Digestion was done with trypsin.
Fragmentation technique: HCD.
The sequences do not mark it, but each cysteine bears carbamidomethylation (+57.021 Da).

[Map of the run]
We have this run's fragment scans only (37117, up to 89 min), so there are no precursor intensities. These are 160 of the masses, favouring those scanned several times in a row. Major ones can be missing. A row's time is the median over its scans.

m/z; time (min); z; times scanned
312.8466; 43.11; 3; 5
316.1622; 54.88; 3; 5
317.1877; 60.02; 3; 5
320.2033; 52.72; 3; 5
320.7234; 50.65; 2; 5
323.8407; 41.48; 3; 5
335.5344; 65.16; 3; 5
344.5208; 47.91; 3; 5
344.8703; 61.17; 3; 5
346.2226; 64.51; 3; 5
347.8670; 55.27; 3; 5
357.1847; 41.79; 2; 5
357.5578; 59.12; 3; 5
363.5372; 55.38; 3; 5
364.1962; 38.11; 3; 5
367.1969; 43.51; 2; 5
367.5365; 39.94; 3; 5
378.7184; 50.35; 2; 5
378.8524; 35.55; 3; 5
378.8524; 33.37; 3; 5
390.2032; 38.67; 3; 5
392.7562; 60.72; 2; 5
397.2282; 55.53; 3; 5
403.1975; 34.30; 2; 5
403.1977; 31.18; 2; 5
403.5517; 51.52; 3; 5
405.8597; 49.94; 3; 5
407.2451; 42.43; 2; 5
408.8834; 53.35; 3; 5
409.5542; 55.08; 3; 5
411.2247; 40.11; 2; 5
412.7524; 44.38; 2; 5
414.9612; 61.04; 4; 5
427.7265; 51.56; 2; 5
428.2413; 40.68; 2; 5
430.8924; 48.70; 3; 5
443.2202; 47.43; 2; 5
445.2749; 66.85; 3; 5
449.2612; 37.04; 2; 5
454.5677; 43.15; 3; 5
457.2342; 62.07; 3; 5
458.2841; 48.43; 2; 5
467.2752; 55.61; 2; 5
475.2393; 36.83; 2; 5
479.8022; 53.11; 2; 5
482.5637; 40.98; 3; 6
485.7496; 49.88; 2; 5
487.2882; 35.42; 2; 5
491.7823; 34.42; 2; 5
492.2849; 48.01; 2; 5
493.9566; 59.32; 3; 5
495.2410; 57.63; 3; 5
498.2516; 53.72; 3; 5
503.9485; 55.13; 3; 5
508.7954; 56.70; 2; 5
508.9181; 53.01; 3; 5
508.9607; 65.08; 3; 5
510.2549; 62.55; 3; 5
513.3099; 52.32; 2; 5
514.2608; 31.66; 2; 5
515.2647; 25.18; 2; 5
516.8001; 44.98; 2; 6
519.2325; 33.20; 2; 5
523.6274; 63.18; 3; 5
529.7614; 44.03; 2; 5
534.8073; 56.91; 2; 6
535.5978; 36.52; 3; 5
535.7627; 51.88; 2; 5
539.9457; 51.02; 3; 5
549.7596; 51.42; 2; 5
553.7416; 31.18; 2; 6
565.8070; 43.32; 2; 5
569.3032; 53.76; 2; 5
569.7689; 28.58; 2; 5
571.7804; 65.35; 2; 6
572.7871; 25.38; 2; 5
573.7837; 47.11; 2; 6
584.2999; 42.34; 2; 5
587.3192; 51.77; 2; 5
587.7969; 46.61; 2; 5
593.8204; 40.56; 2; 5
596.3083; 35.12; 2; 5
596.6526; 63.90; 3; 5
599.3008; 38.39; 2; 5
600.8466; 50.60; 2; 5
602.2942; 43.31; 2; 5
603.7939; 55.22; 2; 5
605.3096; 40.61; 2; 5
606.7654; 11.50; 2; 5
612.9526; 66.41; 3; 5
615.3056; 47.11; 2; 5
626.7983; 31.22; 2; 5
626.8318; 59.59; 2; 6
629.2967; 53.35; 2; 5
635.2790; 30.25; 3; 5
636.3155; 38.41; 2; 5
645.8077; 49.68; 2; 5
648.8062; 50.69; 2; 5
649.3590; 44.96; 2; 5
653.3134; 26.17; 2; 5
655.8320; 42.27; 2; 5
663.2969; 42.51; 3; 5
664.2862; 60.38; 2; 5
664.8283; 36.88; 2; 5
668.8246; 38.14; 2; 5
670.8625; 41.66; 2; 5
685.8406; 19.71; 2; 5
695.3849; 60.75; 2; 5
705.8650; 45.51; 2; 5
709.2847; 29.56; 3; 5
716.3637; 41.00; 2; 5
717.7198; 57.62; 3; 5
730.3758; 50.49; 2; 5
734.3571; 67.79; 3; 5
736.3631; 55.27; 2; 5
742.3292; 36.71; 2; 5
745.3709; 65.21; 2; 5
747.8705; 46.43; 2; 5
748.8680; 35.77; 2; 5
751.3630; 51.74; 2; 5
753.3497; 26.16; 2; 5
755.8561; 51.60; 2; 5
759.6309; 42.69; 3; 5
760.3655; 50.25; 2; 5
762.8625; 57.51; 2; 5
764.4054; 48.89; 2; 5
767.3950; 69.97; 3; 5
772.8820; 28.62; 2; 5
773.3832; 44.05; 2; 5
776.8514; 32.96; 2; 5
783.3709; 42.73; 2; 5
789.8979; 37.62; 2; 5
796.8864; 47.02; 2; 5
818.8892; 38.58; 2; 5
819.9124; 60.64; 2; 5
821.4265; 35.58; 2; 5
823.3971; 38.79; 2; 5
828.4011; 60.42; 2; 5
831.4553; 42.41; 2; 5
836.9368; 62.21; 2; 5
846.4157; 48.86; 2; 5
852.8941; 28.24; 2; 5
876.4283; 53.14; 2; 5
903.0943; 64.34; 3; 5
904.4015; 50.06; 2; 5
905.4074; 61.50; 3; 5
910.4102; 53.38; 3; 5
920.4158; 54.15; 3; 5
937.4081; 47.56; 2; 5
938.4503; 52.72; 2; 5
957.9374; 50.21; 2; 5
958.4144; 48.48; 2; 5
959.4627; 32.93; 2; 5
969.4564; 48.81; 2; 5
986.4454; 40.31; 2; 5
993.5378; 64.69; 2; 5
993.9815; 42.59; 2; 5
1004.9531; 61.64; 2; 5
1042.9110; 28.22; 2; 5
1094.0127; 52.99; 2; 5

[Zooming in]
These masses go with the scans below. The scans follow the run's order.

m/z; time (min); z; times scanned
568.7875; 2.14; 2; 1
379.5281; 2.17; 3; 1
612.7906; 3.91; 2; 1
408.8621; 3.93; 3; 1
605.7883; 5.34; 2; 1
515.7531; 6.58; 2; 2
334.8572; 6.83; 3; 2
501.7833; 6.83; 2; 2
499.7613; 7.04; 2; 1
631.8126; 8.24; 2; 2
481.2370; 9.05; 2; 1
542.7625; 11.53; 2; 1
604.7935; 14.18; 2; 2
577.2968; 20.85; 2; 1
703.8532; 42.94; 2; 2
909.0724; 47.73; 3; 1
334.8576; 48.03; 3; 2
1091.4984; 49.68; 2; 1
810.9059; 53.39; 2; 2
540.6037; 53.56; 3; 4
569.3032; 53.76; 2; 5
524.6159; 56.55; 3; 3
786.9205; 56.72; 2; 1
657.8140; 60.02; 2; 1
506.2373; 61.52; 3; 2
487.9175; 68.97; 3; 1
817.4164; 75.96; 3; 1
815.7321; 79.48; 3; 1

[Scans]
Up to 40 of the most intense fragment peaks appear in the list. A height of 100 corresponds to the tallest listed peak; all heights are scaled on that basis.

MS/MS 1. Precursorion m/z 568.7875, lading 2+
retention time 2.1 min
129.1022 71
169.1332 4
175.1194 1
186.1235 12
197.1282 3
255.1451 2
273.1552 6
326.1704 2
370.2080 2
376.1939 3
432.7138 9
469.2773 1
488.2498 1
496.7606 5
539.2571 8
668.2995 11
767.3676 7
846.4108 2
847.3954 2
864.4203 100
Proposed peptides:
1. SGKPVEYSGGR	0.99
Fragment matches: 864.4203 y_8; 186.1235 int GK; 668.2995 y_6; 432.7138 y_8++; 539.2571 y_5; 767.3676 y_7; 273.1552 b_3; 496.7606 y_9++; 169.1332 int PV-CO; 197.1282 int PV; 376.1939 y_4; 326.1704 int PVE; 847.3954 y_8-NH3; 255.1451 b_3-H2O; 370.2080 b_4; 846.4108 y_8-H2O; 469.2773 b_5; 175.1194 y_1; 488.2498 y_9-NH3++

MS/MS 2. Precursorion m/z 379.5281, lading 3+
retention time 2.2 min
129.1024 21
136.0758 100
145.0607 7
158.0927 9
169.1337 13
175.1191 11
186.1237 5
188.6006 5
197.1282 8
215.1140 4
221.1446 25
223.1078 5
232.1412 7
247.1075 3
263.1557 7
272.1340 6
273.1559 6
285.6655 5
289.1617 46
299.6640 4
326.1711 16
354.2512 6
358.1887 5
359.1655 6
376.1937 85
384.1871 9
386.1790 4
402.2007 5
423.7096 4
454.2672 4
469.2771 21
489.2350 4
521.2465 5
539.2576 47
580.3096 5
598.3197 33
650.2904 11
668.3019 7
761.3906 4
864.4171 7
Same neutral mass as scan 1, in a different charge state and at about the same time. The peaks in common include scan 1's b_3, b_5, y_1, y_4, y_5, y_6 and y_8.
Proposed peptides:
1. SGKPVEYSGGR	0.99
Fragment matches: 136.0758 immonium Y; 376.1937 y_4; 539.2576 y_5; 289.1617 y_3; 598.3197 b_6; 469.2771 b_5; 326.1711 int PVE; 169.1337 int PV-CO; 650.2904 y_6-H2O; 175.1191 y_1; 384.1871 y_7++; 158.0927 y_1-NH3; 197.1282 int PV; 864.4171 y_8; 145.0607 b_2; 232.1412 y_2; 668.3019 y_6; 272.1340 y_3-NH3; 273.1559 b_3; 359.1655 y_4-NH3; 580.3096 b_6-H2O; 521.2465 y_5-H2O; 186.1237 int GK; 188.6006 y_4++; 454.2672 int KPVE; 299.6640 b_6++; 423.7096 y_8-H2O++; 761.3906 b_7; 215.1140 y_2-NH3; 489.2350 int PVEY

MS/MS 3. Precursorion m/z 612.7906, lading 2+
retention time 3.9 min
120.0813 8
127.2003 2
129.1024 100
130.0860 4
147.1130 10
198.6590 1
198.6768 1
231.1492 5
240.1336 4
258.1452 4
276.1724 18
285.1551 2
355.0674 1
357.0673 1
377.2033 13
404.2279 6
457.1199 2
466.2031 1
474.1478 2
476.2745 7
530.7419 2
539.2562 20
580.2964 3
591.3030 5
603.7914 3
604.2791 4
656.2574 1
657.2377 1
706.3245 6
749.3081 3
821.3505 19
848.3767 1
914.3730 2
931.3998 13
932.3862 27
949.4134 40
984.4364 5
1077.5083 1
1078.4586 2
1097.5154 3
Proposed peptides:
1. FKQDDDVTEK	0.99
Fragment matches: 129.1024 y_1-H2O; 949.4134 b_8; 932.3862 b_8-NH3; 539.2562 y_9++; 821.3505 y_7; 276.1724 b_2; 377.2033 y_3; 147.1130 y_1; 120.0813 immonium F; 476.2745 y_4; 404.2279 b_3; 706.3245 y_6; 591.3030 y_5; 130.0860 y_1-NH3; 604.2791 precursor-NH3++; 258.1452 y_2-H2O; 749.3081 b_6; 603.7914 precursor-H2O++; 474.1478 int QDDD; 1078.4586 b_9; 848.3767 b_7; 1077.5083 y_9; 466.2031 b_8-H2O++

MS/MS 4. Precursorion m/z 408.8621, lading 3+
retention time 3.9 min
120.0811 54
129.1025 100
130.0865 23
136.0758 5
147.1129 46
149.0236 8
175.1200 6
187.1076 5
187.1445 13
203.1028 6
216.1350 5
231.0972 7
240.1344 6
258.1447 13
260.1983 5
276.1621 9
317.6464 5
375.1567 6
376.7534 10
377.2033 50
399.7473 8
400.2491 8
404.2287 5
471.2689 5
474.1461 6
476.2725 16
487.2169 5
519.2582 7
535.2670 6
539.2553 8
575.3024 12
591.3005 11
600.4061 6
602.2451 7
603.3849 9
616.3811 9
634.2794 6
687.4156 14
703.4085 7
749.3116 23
Same neutral mass as scan 3, at another charge and at about the same time. Shared peaks include scan 3's b_3, b_6, y_1, y_3, y_4, y_5 and y_9++.
Proposed peptides:
1. FKQDDDVTEK	0.99
Fragment matches: 129.1025 y_1-H2O; 120.0811 immonium F; 377.2033 y_3; 147.1129 y_1; 130.0865 y_1-NH3; 749.3116 b_6; 476.2725 y_4; 258.1447 y_2-H2O; 591.3005 y_5; 539.2553 y_9++; 519.2582 b_4; 231.0972 int TE; 203.1028 int TE-CO; 375.1567 b_6++; 474.1461 int QDDD; 634.2794 b_5; 404.2287 b_3; 487.2169 int KQDD; 317.6464 b_5++

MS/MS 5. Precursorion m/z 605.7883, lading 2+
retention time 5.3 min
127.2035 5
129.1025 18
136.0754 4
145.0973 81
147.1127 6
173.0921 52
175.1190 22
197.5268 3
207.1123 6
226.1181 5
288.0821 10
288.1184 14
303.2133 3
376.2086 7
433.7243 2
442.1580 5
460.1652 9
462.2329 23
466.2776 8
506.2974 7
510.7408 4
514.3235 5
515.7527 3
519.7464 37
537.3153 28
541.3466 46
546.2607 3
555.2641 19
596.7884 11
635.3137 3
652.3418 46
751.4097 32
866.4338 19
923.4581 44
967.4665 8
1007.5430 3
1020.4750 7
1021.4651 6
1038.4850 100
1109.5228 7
Proposed peptides:
1. TADGDVDAYKR	0.99
Fragment matches: 1038.4850 y_9; 145.0973 a_2; 173.0921 b_2; 652.3418 y_5; 923.4581 y_8; 519.7464 y_9++; 751.4097 y_6; 537.3153 y_4; 462.2329 y_8++; 175.1190 y_1; 555.2641 y_10++; 866.4338 y_7; 288.1184 b_3; 596.7884 precursor-H2O++; 288.0821 int DGD; 460.1652 b_5; 466.2776 y_3; 1020.4750 y_9-H2O; 1109.5228 y_10; 376.2086 y_6++; 1021.4651 y_9-NH3; 442.1580 b_5-H2O; 136.0754 immonium Y; 510.7408 y_9-H2O++; 546.2607 y_10-H2O++; 303.2133 y_2; 635.3137 y_5-NH3; 433.7243 y_7++

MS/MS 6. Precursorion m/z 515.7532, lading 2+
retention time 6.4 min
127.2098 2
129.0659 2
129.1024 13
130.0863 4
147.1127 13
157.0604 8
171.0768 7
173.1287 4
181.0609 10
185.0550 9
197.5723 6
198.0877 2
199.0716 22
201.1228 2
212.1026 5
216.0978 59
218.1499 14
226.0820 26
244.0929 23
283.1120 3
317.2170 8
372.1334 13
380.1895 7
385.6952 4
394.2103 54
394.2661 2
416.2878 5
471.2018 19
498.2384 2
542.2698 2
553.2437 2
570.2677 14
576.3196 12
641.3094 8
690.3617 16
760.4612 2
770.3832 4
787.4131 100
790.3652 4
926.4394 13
Proposed peptides:
1. NEPNCVVAK	0.99
Fragment matches: 787.4131 y_7; 216.0978 a_2; 394.2103 y_7++; 226.0820 b_2-H2O; 244.0929 b_2; 471.2018 int PNCV; 690.3617 y_6; 218.1499 y_2; 570.2677 int PNCVV; 129.1024 y_1-H2O; 147.1127 y_1; 372.1334 int PNC; 576.3196 y_5; 317.2170 y_3; 641.3094 int PNCVVA; 416.2878 y_4; 212.1026 int PN; 130.0863 y_1-NH3; 385.6952 y_7-NH3++; 770.3832 y_7-NH3; 201.1228 y_2-NH3

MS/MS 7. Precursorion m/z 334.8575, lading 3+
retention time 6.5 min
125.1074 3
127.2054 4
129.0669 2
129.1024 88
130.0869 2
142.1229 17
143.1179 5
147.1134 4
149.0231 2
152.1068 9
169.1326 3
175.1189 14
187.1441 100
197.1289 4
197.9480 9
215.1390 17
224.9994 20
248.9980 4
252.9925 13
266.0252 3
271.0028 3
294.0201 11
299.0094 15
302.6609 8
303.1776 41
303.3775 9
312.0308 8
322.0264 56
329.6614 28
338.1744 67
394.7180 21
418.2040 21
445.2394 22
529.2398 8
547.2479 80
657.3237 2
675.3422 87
Proposed peptides:
1. LTIKEDGAR	0.99
Fragment matches: 187.1441 a_2; 675.3422 y_6; 547.2479 y_5; 338.1744 y_6++; 303.1776 y_3; 329.6614 y_6-NH3++; 445.2394 y_8++; 418.2040 y_4; 394.7180 y_7++; 215.1390 b_2; 175.1189 y_1; 529.2398 y_5-H2O; 197.1289 b_2-H2O; 129.0669 int GA

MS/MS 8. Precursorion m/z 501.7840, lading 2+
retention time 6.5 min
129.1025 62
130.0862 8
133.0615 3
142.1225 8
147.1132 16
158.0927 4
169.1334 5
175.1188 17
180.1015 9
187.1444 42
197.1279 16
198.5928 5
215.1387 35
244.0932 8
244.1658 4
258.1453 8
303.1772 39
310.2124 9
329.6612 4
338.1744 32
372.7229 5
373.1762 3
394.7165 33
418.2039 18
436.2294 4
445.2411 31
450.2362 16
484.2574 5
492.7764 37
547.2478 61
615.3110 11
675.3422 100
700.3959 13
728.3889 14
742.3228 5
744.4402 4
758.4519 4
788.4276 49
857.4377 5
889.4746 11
The same neutral mass as scan 7, at another charge and at about the same time. The peaks in common include that scan's y_1, y_3, y_4, y_5, y_6, y_6++, y_7++ and y_8++.
Proposed peptides:
1. LTIKEDGAR	0.99
Fragment matches: 675.3422 y_6; 547.2478 y_5; 788.4276 y_7; 187.1444 a_2; 303.1772 y_3; 492.7764 precursor-H2O++; 215.1387 b_2; 394.7165 y_7++; 338.1744 y_6++; 445.2411 y_8++; 418.2039 y_4; 175.1188 y_1; 197.1279 b_2-H2O; 889.4746 y_8; 310.2124 b_3-H2O; 244.0932 int DGA; 258.1453 int KE; 158.0927 y_1-NH3; 329.6612 y_6-NH3++

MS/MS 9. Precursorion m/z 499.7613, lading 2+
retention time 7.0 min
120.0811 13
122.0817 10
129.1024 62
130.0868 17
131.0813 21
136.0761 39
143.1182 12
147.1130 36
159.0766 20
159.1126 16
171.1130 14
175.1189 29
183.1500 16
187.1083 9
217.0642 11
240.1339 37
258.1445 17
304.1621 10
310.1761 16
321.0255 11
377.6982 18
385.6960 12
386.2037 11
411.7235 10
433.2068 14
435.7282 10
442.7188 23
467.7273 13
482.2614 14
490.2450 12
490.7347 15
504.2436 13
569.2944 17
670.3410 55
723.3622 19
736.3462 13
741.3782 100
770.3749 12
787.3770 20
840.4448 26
Proposed peptides:
1. ASVATSTAYK	0.99
Fragment matches: 741.3782 y_7; 129.1024 y_1-H2O; 670.3410 y_6; 136.0761 immonium Y; 240.1339 b_3-H2O; 147.1130 y_1; 840.4448 y_8; 131.0813 a_2; 159.0766 b_2; 723.3622 y_7-H2O; 130.0868 y_1-NH3; 258.1445 b_3; 569.2944 y_5; 310.1761 y_2; 159.1126 int SV-CO; 482.2614 y_4; 171.1130 int VA; 143.1182 int VA-CO; 411.7235 y_8-H2O++; 187.1083 int SV

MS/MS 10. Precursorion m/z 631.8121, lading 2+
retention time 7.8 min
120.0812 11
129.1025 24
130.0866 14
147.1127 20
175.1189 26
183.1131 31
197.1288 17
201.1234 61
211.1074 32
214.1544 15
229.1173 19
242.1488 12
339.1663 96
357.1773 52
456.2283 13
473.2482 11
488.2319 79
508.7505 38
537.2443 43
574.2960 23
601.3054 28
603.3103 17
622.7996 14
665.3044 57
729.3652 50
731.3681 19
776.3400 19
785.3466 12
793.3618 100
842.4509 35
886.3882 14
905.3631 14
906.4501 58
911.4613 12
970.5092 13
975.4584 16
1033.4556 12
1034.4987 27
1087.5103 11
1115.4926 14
Proposed peptides:
1. EVQIQQSM(ox)QR	0.99
Fragment matches: 793.3618 y_6; 339.1663 b_3-H2O; 201.1234 a_2; 906.4501 y_7; 665.3044 y_5; 357.1773 b_3; 729.3652 y_6-CH4SO; 537.2443 y_4; 508.7505 y_8-H2O++; 842.4509 y_7-CH4SO; 211.1074 b_2-H2O; 601.3054 y_5-CH4SO; 1034.4987 y_8; 175.1189 y_1; 229.1173 b_2; 776.3400 y_6-NH3; 214.1544 int QI-CO; 622.7996 precursor-H2O++; 970.5092 y_8-CH4SO; 242.1488 int QI; 473.2482 y_4-CH4SO

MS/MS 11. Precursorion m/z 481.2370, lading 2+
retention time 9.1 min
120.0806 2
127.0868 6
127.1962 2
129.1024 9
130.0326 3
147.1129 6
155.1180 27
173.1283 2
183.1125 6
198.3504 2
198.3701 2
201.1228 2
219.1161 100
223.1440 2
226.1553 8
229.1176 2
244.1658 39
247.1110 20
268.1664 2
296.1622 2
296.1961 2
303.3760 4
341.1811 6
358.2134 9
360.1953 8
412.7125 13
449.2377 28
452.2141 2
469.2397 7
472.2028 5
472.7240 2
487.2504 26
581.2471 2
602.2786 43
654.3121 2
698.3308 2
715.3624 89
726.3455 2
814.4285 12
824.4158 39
Proposed peptides:
1. M(ox)VLDENPK	0.99
Fragment matches: 219.1161 a_2; 715.3624 y_6; 602.2786 y_5; 244.1658 y_2; 449.2377 precursor-CH4SO++; 487.2504 y_4; 247.1110 b_2; 814.4285 y_7; 129.1024 y_1-H2O; 360.1953 b_3; 226.1553 y_2-H2O; 469.2397 y_4-H2O; 183.1125 b_2-CH4SO; 147.1129 y_1; 341.1811 y_3-NH3; 472.2028 int LDEN; 296.1961 b_3-CH4SO; 698.3308 y_6-NH3; 472.7240 precursor-NH3++; 654.3121 b_6-CH4SO; 201.1228 int LD-CO; 229.1176 int LD

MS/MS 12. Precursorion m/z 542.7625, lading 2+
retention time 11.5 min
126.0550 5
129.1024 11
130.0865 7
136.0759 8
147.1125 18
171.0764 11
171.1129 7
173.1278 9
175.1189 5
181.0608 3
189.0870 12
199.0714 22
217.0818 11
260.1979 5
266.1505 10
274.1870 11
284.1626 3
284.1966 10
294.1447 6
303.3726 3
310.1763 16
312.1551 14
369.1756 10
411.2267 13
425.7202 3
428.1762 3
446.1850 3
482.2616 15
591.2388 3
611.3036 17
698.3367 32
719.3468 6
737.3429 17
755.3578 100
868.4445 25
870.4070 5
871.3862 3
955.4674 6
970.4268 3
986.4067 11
Proposed peptides:
1. ESLGSEATYK	0.99
Fragment matches: 755.3578 y_7; 698.3367 y_6; 868.4445 y_8; 199.0714 b_2-H2O; 147.1125 y_1; 737.3429 y_7-H2O; 611.3036 y_5; 310.1763 y_2; 482.2616 y_4; 312.1551 b_3-H2O; 411.2267 y_3; 189.0870 a_2; 217.0818 b_2; 129.1024 y_1-H2O; 369.1756 b_4-H2O; 136.0759 immonium Y; 171.1129 int LG; 130.0865 y_1-NH3; 955.4674 y_9; 425.7202 y_8-H2O++

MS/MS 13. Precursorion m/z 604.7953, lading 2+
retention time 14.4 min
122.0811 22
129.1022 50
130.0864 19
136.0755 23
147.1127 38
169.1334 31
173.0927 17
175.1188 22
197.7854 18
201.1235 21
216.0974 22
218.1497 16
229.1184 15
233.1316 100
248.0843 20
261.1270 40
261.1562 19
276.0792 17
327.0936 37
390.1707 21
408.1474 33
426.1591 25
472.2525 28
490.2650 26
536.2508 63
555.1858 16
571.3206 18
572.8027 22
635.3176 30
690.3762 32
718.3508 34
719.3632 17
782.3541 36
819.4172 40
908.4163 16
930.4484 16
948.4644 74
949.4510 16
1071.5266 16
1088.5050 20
Proposed peptides:
1. M(ox)LEESLTQNK	0.99
Fragment matches: 233.1316 a_2; 948.4644 y_8; 129.1022 y_1-H2O; 261.1270 b_2; 819.4172 y_7; 147.1127 y_1; 690.3762 y_6; 472.2525 y_4-H2O; 490.2650 y_4; 390.1707 b_3; 130.0864 y_1-NH3; 261.1562 y_2; 930.4484 y_8-H2O

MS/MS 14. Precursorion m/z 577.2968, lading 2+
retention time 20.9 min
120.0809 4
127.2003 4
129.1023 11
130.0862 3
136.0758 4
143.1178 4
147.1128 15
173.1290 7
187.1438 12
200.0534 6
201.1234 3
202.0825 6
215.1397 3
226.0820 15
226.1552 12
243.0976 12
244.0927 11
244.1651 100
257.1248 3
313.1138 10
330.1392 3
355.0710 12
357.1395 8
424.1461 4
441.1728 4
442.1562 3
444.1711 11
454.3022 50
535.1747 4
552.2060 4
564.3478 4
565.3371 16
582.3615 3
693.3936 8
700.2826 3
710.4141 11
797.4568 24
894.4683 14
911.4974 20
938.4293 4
Proposed peptides:
1. (ac)-AENSQQPLPK	0.99
Fragment matches: 244.1651 y_2; 454.3022 y_4; 797.4568 y_7; 911.4974 y_8; 565.3371 y_5-NH3; 147.1128 y_1; 226.0820 int EN-H2O; 894.4683 y_8-NH3; 226.1552 y_2-H2O; 243.0976 b_2; 710.4141 y_6; 244.0927 int EN; 444.1711 b_4; 129.1023 y_1-H2O; 693.3936 y_6-NH3; 357.1395 b_3; 202.0825 int NS; 700.2826 b_6; 330.1392 int NSQ; 130.0862 y_1-NH3; 582.3615 y_5; 257.1248 int QQ

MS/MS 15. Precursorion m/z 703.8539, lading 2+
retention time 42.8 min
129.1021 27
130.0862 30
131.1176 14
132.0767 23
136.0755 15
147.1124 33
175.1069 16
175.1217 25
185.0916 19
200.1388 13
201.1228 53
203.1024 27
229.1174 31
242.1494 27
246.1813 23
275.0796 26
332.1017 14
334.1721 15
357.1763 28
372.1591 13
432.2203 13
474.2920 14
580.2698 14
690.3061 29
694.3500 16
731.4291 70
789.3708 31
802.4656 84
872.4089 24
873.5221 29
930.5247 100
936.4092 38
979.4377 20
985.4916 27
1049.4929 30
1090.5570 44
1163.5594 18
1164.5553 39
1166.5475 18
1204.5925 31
Proposed peptides:
1. TTNCGAAGSIDIVK	0.99
Fragment matches: 930.5247 y_10; 802.4656 y_8; 731.4291 y_7; 201.1228 int SI; 1090.5570 y_11; 147.1124 y_1; 1204.5925 y_12; 229.1174 int ID; 130.0862 y_1-NH3; 203.1024 b_2; 129.1021 y_1-H2O; 275.0796 int NC; 246.1813 y_2; 185.0916 b_2-H2O; 175.1069 a_2; 332.1017 int NCG; 474.2920 y_4

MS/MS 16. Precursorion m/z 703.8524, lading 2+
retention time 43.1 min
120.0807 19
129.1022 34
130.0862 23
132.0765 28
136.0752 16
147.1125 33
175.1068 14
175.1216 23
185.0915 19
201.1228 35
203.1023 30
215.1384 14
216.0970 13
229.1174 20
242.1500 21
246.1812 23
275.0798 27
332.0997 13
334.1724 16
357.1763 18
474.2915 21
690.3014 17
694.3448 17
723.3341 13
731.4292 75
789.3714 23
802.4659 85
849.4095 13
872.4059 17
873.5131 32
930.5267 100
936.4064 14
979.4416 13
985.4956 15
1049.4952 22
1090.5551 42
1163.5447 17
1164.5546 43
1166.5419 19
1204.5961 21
The same precursor as scan 15 and at about the same time. Shared peaks include that scan's y_1, y_2, y_4, y_7, y_8, y_10, y_11 and y_12.
Proposed peptides:
1. TTNCGAAGSIDIVK	0.99
Fragment matches: 930.5267 y_10; 802.4659 y_8; 731.4292 y_7; 1090.5551 y_11; 201.1228 int SI; 129.1022 y_1-H2O; 147.1125 y_1; 203.1023 b_2; 275.0798 int NC; 246.1812 y_2; 130.0862 y_1-NH3; 1204.5961 y_12; 474.2915 y_4; 229.1174 int ID; 185.0915 b_2-H2O; 175.1068 a_2; 216.0970 int TN; 332.0997 int NCG

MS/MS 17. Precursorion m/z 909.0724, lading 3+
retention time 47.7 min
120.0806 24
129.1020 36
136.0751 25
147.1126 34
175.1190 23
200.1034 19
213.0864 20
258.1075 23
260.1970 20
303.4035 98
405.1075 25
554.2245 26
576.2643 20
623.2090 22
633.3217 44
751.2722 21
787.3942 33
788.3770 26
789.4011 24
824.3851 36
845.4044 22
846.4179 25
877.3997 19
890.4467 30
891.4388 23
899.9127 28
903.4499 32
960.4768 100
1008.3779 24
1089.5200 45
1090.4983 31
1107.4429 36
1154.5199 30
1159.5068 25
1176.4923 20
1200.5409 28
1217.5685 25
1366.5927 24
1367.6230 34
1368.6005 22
Proposed peptides:
1. CEDFAQEQVVETAQEGGGGVNSGDIK with an M+1 precursor	0.98
Fragment matches: 960.4768 y_11; 1089.5200 y_12; 633.3217 y_6; 129.1020 y_1-H2O; 1107.4429 b_9; 147.1126 y_1; 903.4499 y_10; 1200.5409 y_13-NH3; 405.1075 b_3; 1217.5685 y_13; 789.4011 y_8; 120.0806 immonium F; 1008.3779 b_8; 258.1075 int QE; 623.2090 b_5; 751.2722 b_6; 260.1970 y_2; 200.1034 int AQ

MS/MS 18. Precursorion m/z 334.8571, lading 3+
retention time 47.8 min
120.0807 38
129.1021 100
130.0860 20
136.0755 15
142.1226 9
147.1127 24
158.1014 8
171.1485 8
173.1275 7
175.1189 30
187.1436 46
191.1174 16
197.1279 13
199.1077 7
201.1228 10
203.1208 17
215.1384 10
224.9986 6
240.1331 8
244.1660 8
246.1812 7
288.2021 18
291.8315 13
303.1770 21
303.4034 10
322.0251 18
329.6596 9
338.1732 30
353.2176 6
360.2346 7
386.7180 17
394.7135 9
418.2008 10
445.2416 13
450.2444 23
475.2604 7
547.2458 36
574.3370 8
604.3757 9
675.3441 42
The same precursor as scan 7, but 41 min later. Shared peaks include that scan's y_1, y_3, y_4, y_5, y_6, y_6++, y_7++ and y_8++.
Proposed peptides:
1. LTIKEDGAR	0.99
Fragment matches: 187.1436 a_2; 675.3441 y_6; 547.2458 y_5; 175.1189 y_1; 338.1732 y_6++; 303.1770 y_3; 445.2416 y_8++; 197.1279 b_2-H2O; 215.1384 b_2; 418.2008 y_4; 329.6596 y_6-NH3++; 394.7135 y_7++

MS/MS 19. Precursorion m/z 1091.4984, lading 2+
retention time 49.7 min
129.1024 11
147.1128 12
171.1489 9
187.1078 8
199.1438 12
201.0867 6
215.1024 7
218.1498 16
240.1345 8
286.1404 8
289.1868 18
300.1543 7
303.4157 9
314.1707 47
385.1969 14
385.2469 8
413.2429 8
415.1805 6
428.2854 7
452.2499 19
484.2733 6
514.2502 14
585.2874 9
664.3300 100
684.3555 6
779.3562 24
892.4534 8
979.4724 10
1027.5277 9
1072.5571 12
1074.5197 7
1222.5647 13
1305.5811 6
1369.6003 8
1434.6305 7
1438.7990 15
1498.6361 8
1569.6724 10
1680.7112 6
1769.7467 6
Proposed peptides:
1. VVDVAEAEM(ox)ENSLDPDYAAK	0.99
Fragment matches: 664.3300 y_6; 314.1707 b_3; 779.3562 y_7; 452.2499 y_4; 289.1868 y_3; 218.1498 y_2; 1222.5647 y_11; 147.1128 y_1; 199.1438 b_2; 129.1024 y_1-H2O; 979.4724 y_9; 1569.6724 y_14; 171.1489 a_2; 413.2429 b_4; 1498.6361 y_13; 1369.6003 y_12; 385.2469 a_4; 187.1078 int VD-CO; 286.1404 int DVA; 1434.6305 y_13-CH4SO; 215.1024 int VD; 300.1543 int VAE; 484.2733 b_5; 415.1805 int DVAE; 1680.7112 y_15-H2O; 684.3555 b_7; 201.0867 int AE; 1769.7467 y_16

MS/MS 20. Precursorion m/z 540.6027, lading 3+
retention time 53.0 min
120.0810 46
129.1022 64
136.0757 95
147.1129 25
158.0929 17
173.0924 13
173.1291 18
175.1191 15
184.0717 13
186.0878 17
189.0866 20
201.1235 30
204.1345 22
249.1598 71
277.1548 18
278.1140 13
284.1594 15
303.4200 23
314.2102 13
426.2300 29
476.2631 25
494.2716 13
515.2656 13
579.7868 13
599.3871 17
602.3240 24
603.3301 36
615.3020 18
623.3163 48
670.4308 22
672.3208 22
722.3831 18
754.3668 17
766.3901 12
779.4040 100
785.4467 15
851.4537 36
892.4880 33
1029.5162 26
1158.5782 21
Proposed peptides:
1. LYNAEDEDAGPLKGK	0.99
Fragment matches: 136.0757 immonium Y; 249.1598 a_2; 129.1022 y_1-H2O; 1029.5162 y_10; 147.1129 y_1; 672.3208 y_13++; 204.1345 y_2; 670.4308 y_7; 1158.5782 y_11; 277.1548 b_2; 615.3020 y_12++; 599.3871 y_6; 785.4467 y_8; 515.2656 y_10++; 579.7868 y_11++

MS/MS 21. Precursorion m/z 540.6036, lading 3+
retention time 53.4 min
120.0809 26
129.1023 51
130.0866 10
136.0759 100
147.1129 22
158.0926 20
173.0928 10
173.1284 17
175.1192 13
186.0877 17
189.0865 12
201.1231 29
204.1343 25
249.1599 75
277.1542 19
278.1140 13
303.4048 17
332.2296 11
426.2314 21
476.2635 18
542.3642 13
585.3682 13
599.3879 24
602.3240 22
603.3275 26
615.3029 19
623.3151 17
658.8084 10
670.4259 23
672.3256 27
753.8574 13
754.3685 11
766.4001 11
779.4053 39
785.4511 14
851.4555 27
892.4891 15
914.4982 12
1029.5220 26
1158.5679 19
Same precursor as scan 20 and at about the same time. Shared peaks include scan 20's y_2, y_6, y_7, y_8, y_10, y_11, y_12++ and y_13++.
Proposed peptides:
1. LYNAEDEDAGPLKGK	0.99
Fragment matches: 136.0759 immonium Y; 249.1599 a_2; 129.1023 y_1-H2O; 672.3256 y_13++; 1029.5220 y_10; 204.1343 y_2; 599.3879 y_6; 670.4259 y_7; 147.1129 y_1; 158.0926 int NA-CO; 615.3029 y_12++; 1158.5679 y_11; 277.1542 b_2; 186.0877 int NA; 785.4511 y_8; 753.8574 y_14++; 542.3642 y_5; 278.1140 int YN; 914.4982 y_9; 332.2296 y_3; 130.0866 y_1-NH3

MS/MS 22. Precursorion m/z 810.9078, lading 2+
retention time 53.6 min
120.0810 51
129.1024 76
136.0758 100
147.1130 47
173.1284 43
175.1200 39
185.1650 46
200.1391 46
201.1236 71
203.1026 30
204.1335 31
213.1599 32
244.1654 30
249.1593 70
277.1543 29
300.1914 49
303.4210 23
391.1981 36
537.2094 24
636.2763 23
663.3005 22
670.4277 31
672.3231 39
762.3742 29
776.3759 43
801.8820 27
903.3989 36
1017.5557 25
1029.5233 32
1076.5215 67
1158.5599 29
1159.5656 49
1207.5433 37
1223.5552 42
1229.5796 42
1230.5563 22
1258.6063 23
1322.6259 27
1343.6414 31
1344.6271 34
Proposed peptides:
1. LYNAEDEDAGPLKGK with an M+1 precursor	0.99
Fragment matches: 136.0758 immonium Y; 129.1024 y_1-H2O; 249.1593 a_2; 1159.5656 y_11 iso1; 147.1130 y_1; 1229.5796 y_12; 672.3231 y_13++; 391.1981 b_3; 1029.5233 y_10; 204.1335 y_2; 670.4277 y_7; 1343.6414 y_13; 1158.5599 y_11; 277.1543 b_2; 801.8820 precursor-NH3++

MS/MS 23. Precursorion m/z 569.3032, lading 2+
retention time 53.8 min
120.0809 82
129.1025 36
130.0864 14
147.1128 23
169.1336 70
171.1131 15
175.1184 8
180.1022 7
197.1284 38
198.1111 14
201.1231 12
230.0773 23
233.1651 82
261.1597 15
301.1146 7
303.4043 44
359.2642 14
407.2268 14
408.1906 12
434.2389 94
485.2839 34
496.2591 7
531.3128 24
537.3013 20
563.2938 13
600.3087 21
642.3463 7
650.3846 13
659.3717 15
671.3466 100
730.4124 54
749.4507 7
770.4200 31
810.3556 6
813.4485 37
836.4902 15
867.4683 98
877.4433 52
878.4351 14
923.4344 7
Proposed peptides:
1. FLM(ox)AQGDLVK	0.99
Fragment matches: 233.1651 a_2; 120.0809 immonium F; 730.4124 y_7; 877.4433 y_8; 813.4485 y_8-CH4SO; 129.1025 y_1-H2O; 531.3128 y_5; 147.1128 y_1; 537.3013 precursor-CH4SO++; 261.1597 b_2; 659.3717 y_6; 359.2642 y_3; 130.0864 y_1-NH3; 408.1906 b_3; 642.3463 y_6-NH3; 301.1146 int QGD

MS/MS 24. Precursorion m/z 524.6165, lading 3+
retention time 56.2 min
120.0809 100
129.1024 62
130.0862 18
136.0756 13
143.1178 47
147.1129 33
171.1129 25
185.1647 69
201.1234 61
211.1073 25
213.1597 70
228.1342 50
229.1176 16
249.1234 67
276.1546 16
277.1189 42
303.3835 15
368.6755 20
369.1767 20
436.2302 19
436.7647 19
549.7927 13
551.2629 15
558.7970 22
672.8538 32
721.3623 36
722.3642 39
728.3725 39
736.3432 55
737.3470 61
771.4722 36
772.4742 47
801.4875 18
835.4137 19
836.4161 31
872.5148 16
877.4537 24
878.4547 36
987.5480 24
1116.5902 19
Proposed peptides:
1. VQDIEDAGNKLIEK	0.99
Fragment matches: 129.1024 y_1-H2O; 228.1342 b_2; 728.3725 y_13-NH3++; 147.1129 y_1; 672.8538 y_12++; 211.1073 b_2-NH3; 987.5480 y_9; 558.7970 y_10++; 1116.5902 y_10; 436.7647 y_8++; 130.0862 y_1-NH3; 801.4875 y_7; 872.5148 y_8; 276.1546 y_2; 549.7927 y_10-H2O++

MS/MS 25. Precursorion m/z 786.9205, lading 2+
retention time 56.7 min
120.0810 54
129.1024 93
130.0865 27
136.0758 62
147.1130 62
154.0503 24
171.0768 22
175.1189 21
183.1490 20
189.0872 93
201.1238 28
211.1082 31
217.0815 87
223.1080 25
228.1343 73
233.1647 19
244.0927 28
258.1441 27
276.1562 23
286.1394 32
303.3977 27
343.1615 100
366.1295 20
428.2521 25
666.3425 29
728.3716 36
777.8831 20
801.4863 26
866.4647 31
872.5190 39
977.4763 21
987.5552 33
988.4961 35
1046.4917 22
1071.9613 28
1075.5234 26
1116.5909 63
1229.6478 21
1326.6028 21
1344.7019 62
Proposed peptides:
1. VQDIEDAGNKLIEK with an M+1 precursor	0.99
Fragment matches: 343.1615 b_3; 129.1024 y_1-H2O; 228.1343 b_2; 1116.5909 y_10; 147.1130 y_1; 1344.7019 y_12; 872.5190 y_8; 728.3716 y_13-NH3++; 987.5552 y_9; 211.1082 b_2-NH3; 244.0927 int QD; 130.0865 y_1-NH3; 258.1441 y_2-H2O; 801.4863 y_7; 428.2521 y_8-NH3++; 276.1562 y_2

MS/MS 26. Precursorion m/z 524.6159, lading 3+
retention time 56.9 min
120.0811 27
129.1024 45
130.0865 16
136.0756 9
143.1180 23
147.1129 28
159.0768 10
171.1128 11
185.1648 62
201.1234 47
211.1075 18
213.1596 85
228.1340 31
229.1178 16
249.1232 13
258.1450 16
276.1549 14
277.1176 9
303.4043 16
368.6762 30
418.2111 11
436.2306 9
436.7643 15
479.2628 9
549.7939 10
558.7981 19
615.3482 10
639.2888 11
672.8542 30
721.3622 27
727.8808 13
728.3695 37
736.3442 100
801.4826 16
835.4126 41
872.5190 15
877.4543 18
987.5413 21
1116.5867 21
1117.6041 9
The same precursor as scan 24. Recurring here: that scan's y_2, y_7, y_8, y_8++, y_9, y_10, y_10++ and y_12++.
Proposed peptides:
1. VQDIEDAGNKLIEK	0.99
Fragment matches: 129.1024 y_1-H2O; 728.3695 y_13-NH3++; 228.1340 b_2; 672.8542 y_12++; 147.1129 y_1; 1116.5867 y_10; 987.5413 y_9; 558.7981 y_10++; 211.1075 b_2-NH3; 130.0865 y_1-NH3; 801.4826 y_7; 258.1450 y_2-H2O; 872.5190 y_8; 436.7643 y_8++; 276.1549 y_2; 727.8808 y_13-H2O++; 549.7939 y_10-H2O++

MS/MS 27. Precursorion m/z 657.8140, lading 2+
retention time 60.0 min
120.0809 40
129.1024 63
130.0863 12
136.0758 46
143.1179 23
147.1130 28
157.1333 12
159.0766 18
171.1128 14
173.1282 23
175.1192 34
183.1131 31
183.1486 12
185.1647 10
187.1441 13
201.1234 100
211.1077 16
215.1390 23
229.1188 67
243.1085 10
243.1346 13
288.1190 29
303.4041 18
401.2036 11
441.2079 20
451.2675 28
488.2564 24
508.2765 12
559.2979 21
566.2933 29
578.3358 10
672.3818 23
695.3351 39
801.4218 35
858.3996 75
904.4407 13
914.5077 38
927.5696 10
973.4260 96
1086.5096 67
Proposed peptides:
1. EVIDYEDYLR	0.99
Fragment matches: 201.1234 a_2; 973.4260 y_7; 858.3996 y_6; 1086.5096 y_8; 229.1188 b_2; 136.0758 immonium Y; 695.3351 y_5; 175.1192 y_1; 566.2933 y_4; 451.2675 y_3; 211.1077 b_2-H2O

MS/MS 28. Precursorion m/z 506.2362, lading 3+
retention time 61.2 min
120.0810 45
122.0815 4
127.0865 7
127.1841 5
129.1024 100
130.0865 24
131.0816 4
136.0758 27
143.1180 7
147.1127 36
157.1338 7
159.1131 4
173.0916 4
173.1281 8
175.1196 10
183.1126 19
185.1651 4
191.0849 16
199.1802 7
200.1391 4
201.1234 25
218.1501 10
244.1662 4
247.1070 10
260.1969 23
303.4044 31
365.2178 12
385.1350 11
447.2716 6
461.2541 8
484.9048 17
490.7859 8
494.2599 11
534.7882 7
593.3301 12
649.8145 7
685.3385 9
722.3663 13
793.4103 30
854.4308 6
Proposed peptides:
1. M(ox)ADDFKGE(me)VEFAK	0.80
Fragment matches: 129.1024 y_1-H2O; 120.0810 immonium F; 147.1127 y_1; 793.4103 y_7; 201.1234 y_2-NH3; 130.0865 y_1-NH3; 183.1126 y_3++; 484.9048 precursor-CH4SO+++; 191.0849 a_2; 365.2178 y_3; 593.3301 y_5; 385.1350 b_4-CH4SO; 494.2599 y_4; 218.1501 y_2; 685.3385 y_12++; 461.2541 y_8++; 534.7882 y_9++; 649.8145 y_11++; 200.1391 y_2-H2O

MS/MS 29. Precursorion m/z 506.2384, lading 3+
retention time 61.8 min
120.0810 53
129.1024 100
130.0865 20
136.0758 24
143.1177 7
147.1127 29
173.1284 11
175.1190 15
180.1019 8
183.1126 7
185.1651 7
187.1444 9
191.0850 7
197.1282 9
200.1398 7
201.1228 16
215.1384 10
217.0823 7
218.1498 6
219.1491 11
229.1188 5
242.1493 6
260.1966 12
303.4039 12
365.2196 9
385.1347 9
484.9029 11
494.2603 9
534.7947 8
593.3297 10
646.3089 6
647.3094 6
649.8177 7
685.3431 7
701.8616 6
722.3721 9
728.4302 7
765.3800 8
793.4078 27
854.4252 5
Proposed peptides:
1. M(ox)ADDFKGE(me)VEFAK	0.70
Fragment matches: 129.1024 y_1-H2O; 120.0810 immonium F; 147.1127 y_1; 793.4078 y_7; 130.0865 y_1-NH3; 201.1228 y_2-NH3; 484.9029 precursor-CH4SO+++; 593.3297 y_5; 494.2603 y_4; 365.2196 y_3; 385.1347 b_4-CH4SO; 534.7947 y_9++; 191.0850 a_2; 183.1126 y_3++; 649.8177 y_11++; 200.1398 y_2-H2O; 218.1498 y_2

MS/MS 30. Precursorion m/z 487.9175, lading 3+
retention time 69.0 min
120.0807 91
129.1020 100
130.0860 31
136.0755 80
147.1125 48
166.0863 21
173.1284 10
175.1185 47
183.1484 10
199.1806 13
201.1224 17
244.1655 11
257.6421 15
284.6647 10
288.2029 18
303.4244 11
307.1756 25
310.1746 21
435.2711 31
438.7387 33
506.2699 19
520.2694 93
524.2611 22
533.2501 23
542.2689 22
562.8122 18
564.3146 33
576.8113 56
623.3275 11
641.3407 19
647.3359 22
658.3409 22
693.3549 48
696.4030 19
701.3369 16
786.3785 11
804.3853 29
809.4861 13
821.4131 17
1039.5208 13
Proposed peptides:
1. FGHSLVQEEFLR	0.90
Fragment matches: 120.0807 immonium F; 693.3549 y_5; 175.1185 y_1; 564.3146 y_4; 435.2711 y_3; 804.3853 y_6-NH3; 524.2611 b_5-H2O; 542.2689 b_5; 641.3407 b_6; 288.2029 y_2; 821.4131 y_6; 623.3275 b_6-H2O

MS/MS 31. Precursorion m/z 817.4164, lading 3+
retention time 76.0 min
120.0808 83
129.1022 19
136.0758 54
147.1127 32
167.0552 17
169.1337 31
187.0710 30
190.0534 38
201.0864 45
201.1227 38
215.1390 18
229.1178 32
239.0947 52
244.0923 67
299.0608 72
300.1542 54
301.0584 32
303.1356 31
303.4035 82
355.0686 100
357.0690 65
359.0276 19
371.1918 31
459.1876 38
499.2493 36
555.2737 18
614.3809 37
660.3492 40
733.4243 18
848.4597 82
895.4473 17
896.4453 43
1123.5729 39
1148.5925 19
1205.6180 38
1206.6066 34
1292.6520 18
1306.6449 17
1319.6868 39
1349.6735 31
Proposed peptides:
1. DAIAAGIFNDLGSGSNVDLCVITK	0.90
Fragment matches: 120.0808 immonium F; 848.4597 y_7; 300.1542 b_3; 1123.5729 y_22-H2O++; 1205.6180 y_11; 499.2493 b_6; 147.1127 y_1; 371.1918 b_4; 1349.6735 y_13; 187.0710 b_2; 129.1022 y_1-H2O; 1148.5925 y_10; 733.4243 y_6; 1292.6520 y_12

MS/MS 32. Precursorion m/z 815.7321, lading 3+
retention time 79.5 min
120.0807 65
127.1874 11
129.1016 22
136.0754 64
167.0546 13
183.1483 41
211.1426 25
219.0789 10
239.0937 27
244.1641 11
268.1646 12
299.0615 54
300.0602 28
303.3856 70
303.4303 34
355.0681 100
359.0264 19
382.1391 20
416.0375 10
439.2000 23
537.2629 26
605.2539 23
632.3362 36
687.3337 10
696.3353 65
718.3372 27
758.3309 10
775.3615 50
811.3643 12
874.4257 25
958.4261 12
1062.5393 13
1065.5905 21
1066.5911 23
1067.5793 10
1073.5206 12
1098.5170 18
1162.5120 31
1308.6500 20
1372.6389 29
Proposed peptides:
1. AFE(me)NELGVQAPIGFFDPFGM(ox)TK	0.20
2. AFENE(me)LGVQAPIGFFDPFGM(ox)TK	0.20
Fragment matches (top candidate): 120.0807 immonium F; 696.3353 y_6; 775.3615 b_7; 632.3362 y_6-CH4SO; 1162.5120 y_10; 1372.6389 y_12; 718.3372 b_6; 874.4257 b_8; 605.2539 b_5; 129.1016 y_1-H2O; 1308.6500 y_12-CH4SO; 1098.5170 y_10-CH4SO; 958.4261 y_8; 1073.5206 b_10; 268.1646 int PIG; 811.3643 y_7; 758.3309 b_7-NH3

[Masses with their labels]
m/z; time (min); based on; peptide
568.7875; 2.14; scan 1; SGKPVEYSGGR
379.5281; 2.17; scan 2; SGKPVEYSGGR
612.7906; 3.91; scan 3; FKQDDDVTEK
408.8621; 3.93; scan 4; FKQDDDVTEK
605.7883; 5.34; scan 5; TADGDVDAYKR
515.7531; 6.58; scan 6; NEPNCVVAK
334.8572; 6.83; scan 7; LTIKEDGAR
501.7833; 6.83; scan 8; LTIKEDGAR
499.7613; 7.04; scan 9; ASVATSTAYK
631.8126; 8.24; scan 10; EVQIQQSM(ox)QR
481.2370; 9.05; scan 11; M(ox)VLDENPK
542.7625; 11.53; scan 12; ESLGSEATYK
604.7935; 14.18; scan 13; M(ox)LEESLTQNK
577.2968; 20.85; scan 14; (ac)-AENSQQPLPK
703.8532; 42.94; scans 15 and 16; TTNCGAAGSIDIVK
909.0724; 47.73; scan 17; CEDFAQEQVVETAQEGGGGVNSGDIK with an M+1 precursor
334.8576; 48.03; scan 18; LTIKEDGAR
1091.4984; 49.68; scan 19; VVDVAEAEM(ox)ENSLDPDYAAK
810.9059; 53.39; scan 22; LYNAEDEDAGPLKGK with an M+1 precursor
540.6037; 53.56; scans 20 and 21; LYNAEDEDAGPLKGK
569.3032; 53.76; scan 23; FLM(ox)AQGDLVK
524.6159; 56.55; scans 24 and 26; VQDIEDAGNKLIEK
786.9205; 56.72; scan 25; VQDIEDAGNKLIEK with an M+1 precursor
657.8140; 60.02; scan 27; EVIDYEDYLR
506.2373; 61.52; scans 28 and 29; M(ox)ADDFKGE(me)VEFAK (uncertain)
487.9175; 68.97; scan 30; FGHSLVQEEFLR
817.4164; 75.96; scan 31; DAIAAGIFNDLGSGSNVDLCVITK
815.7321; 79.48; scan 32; AFE(me)NELGVQAPIGFFDPFGM(ox)TK (only a guess)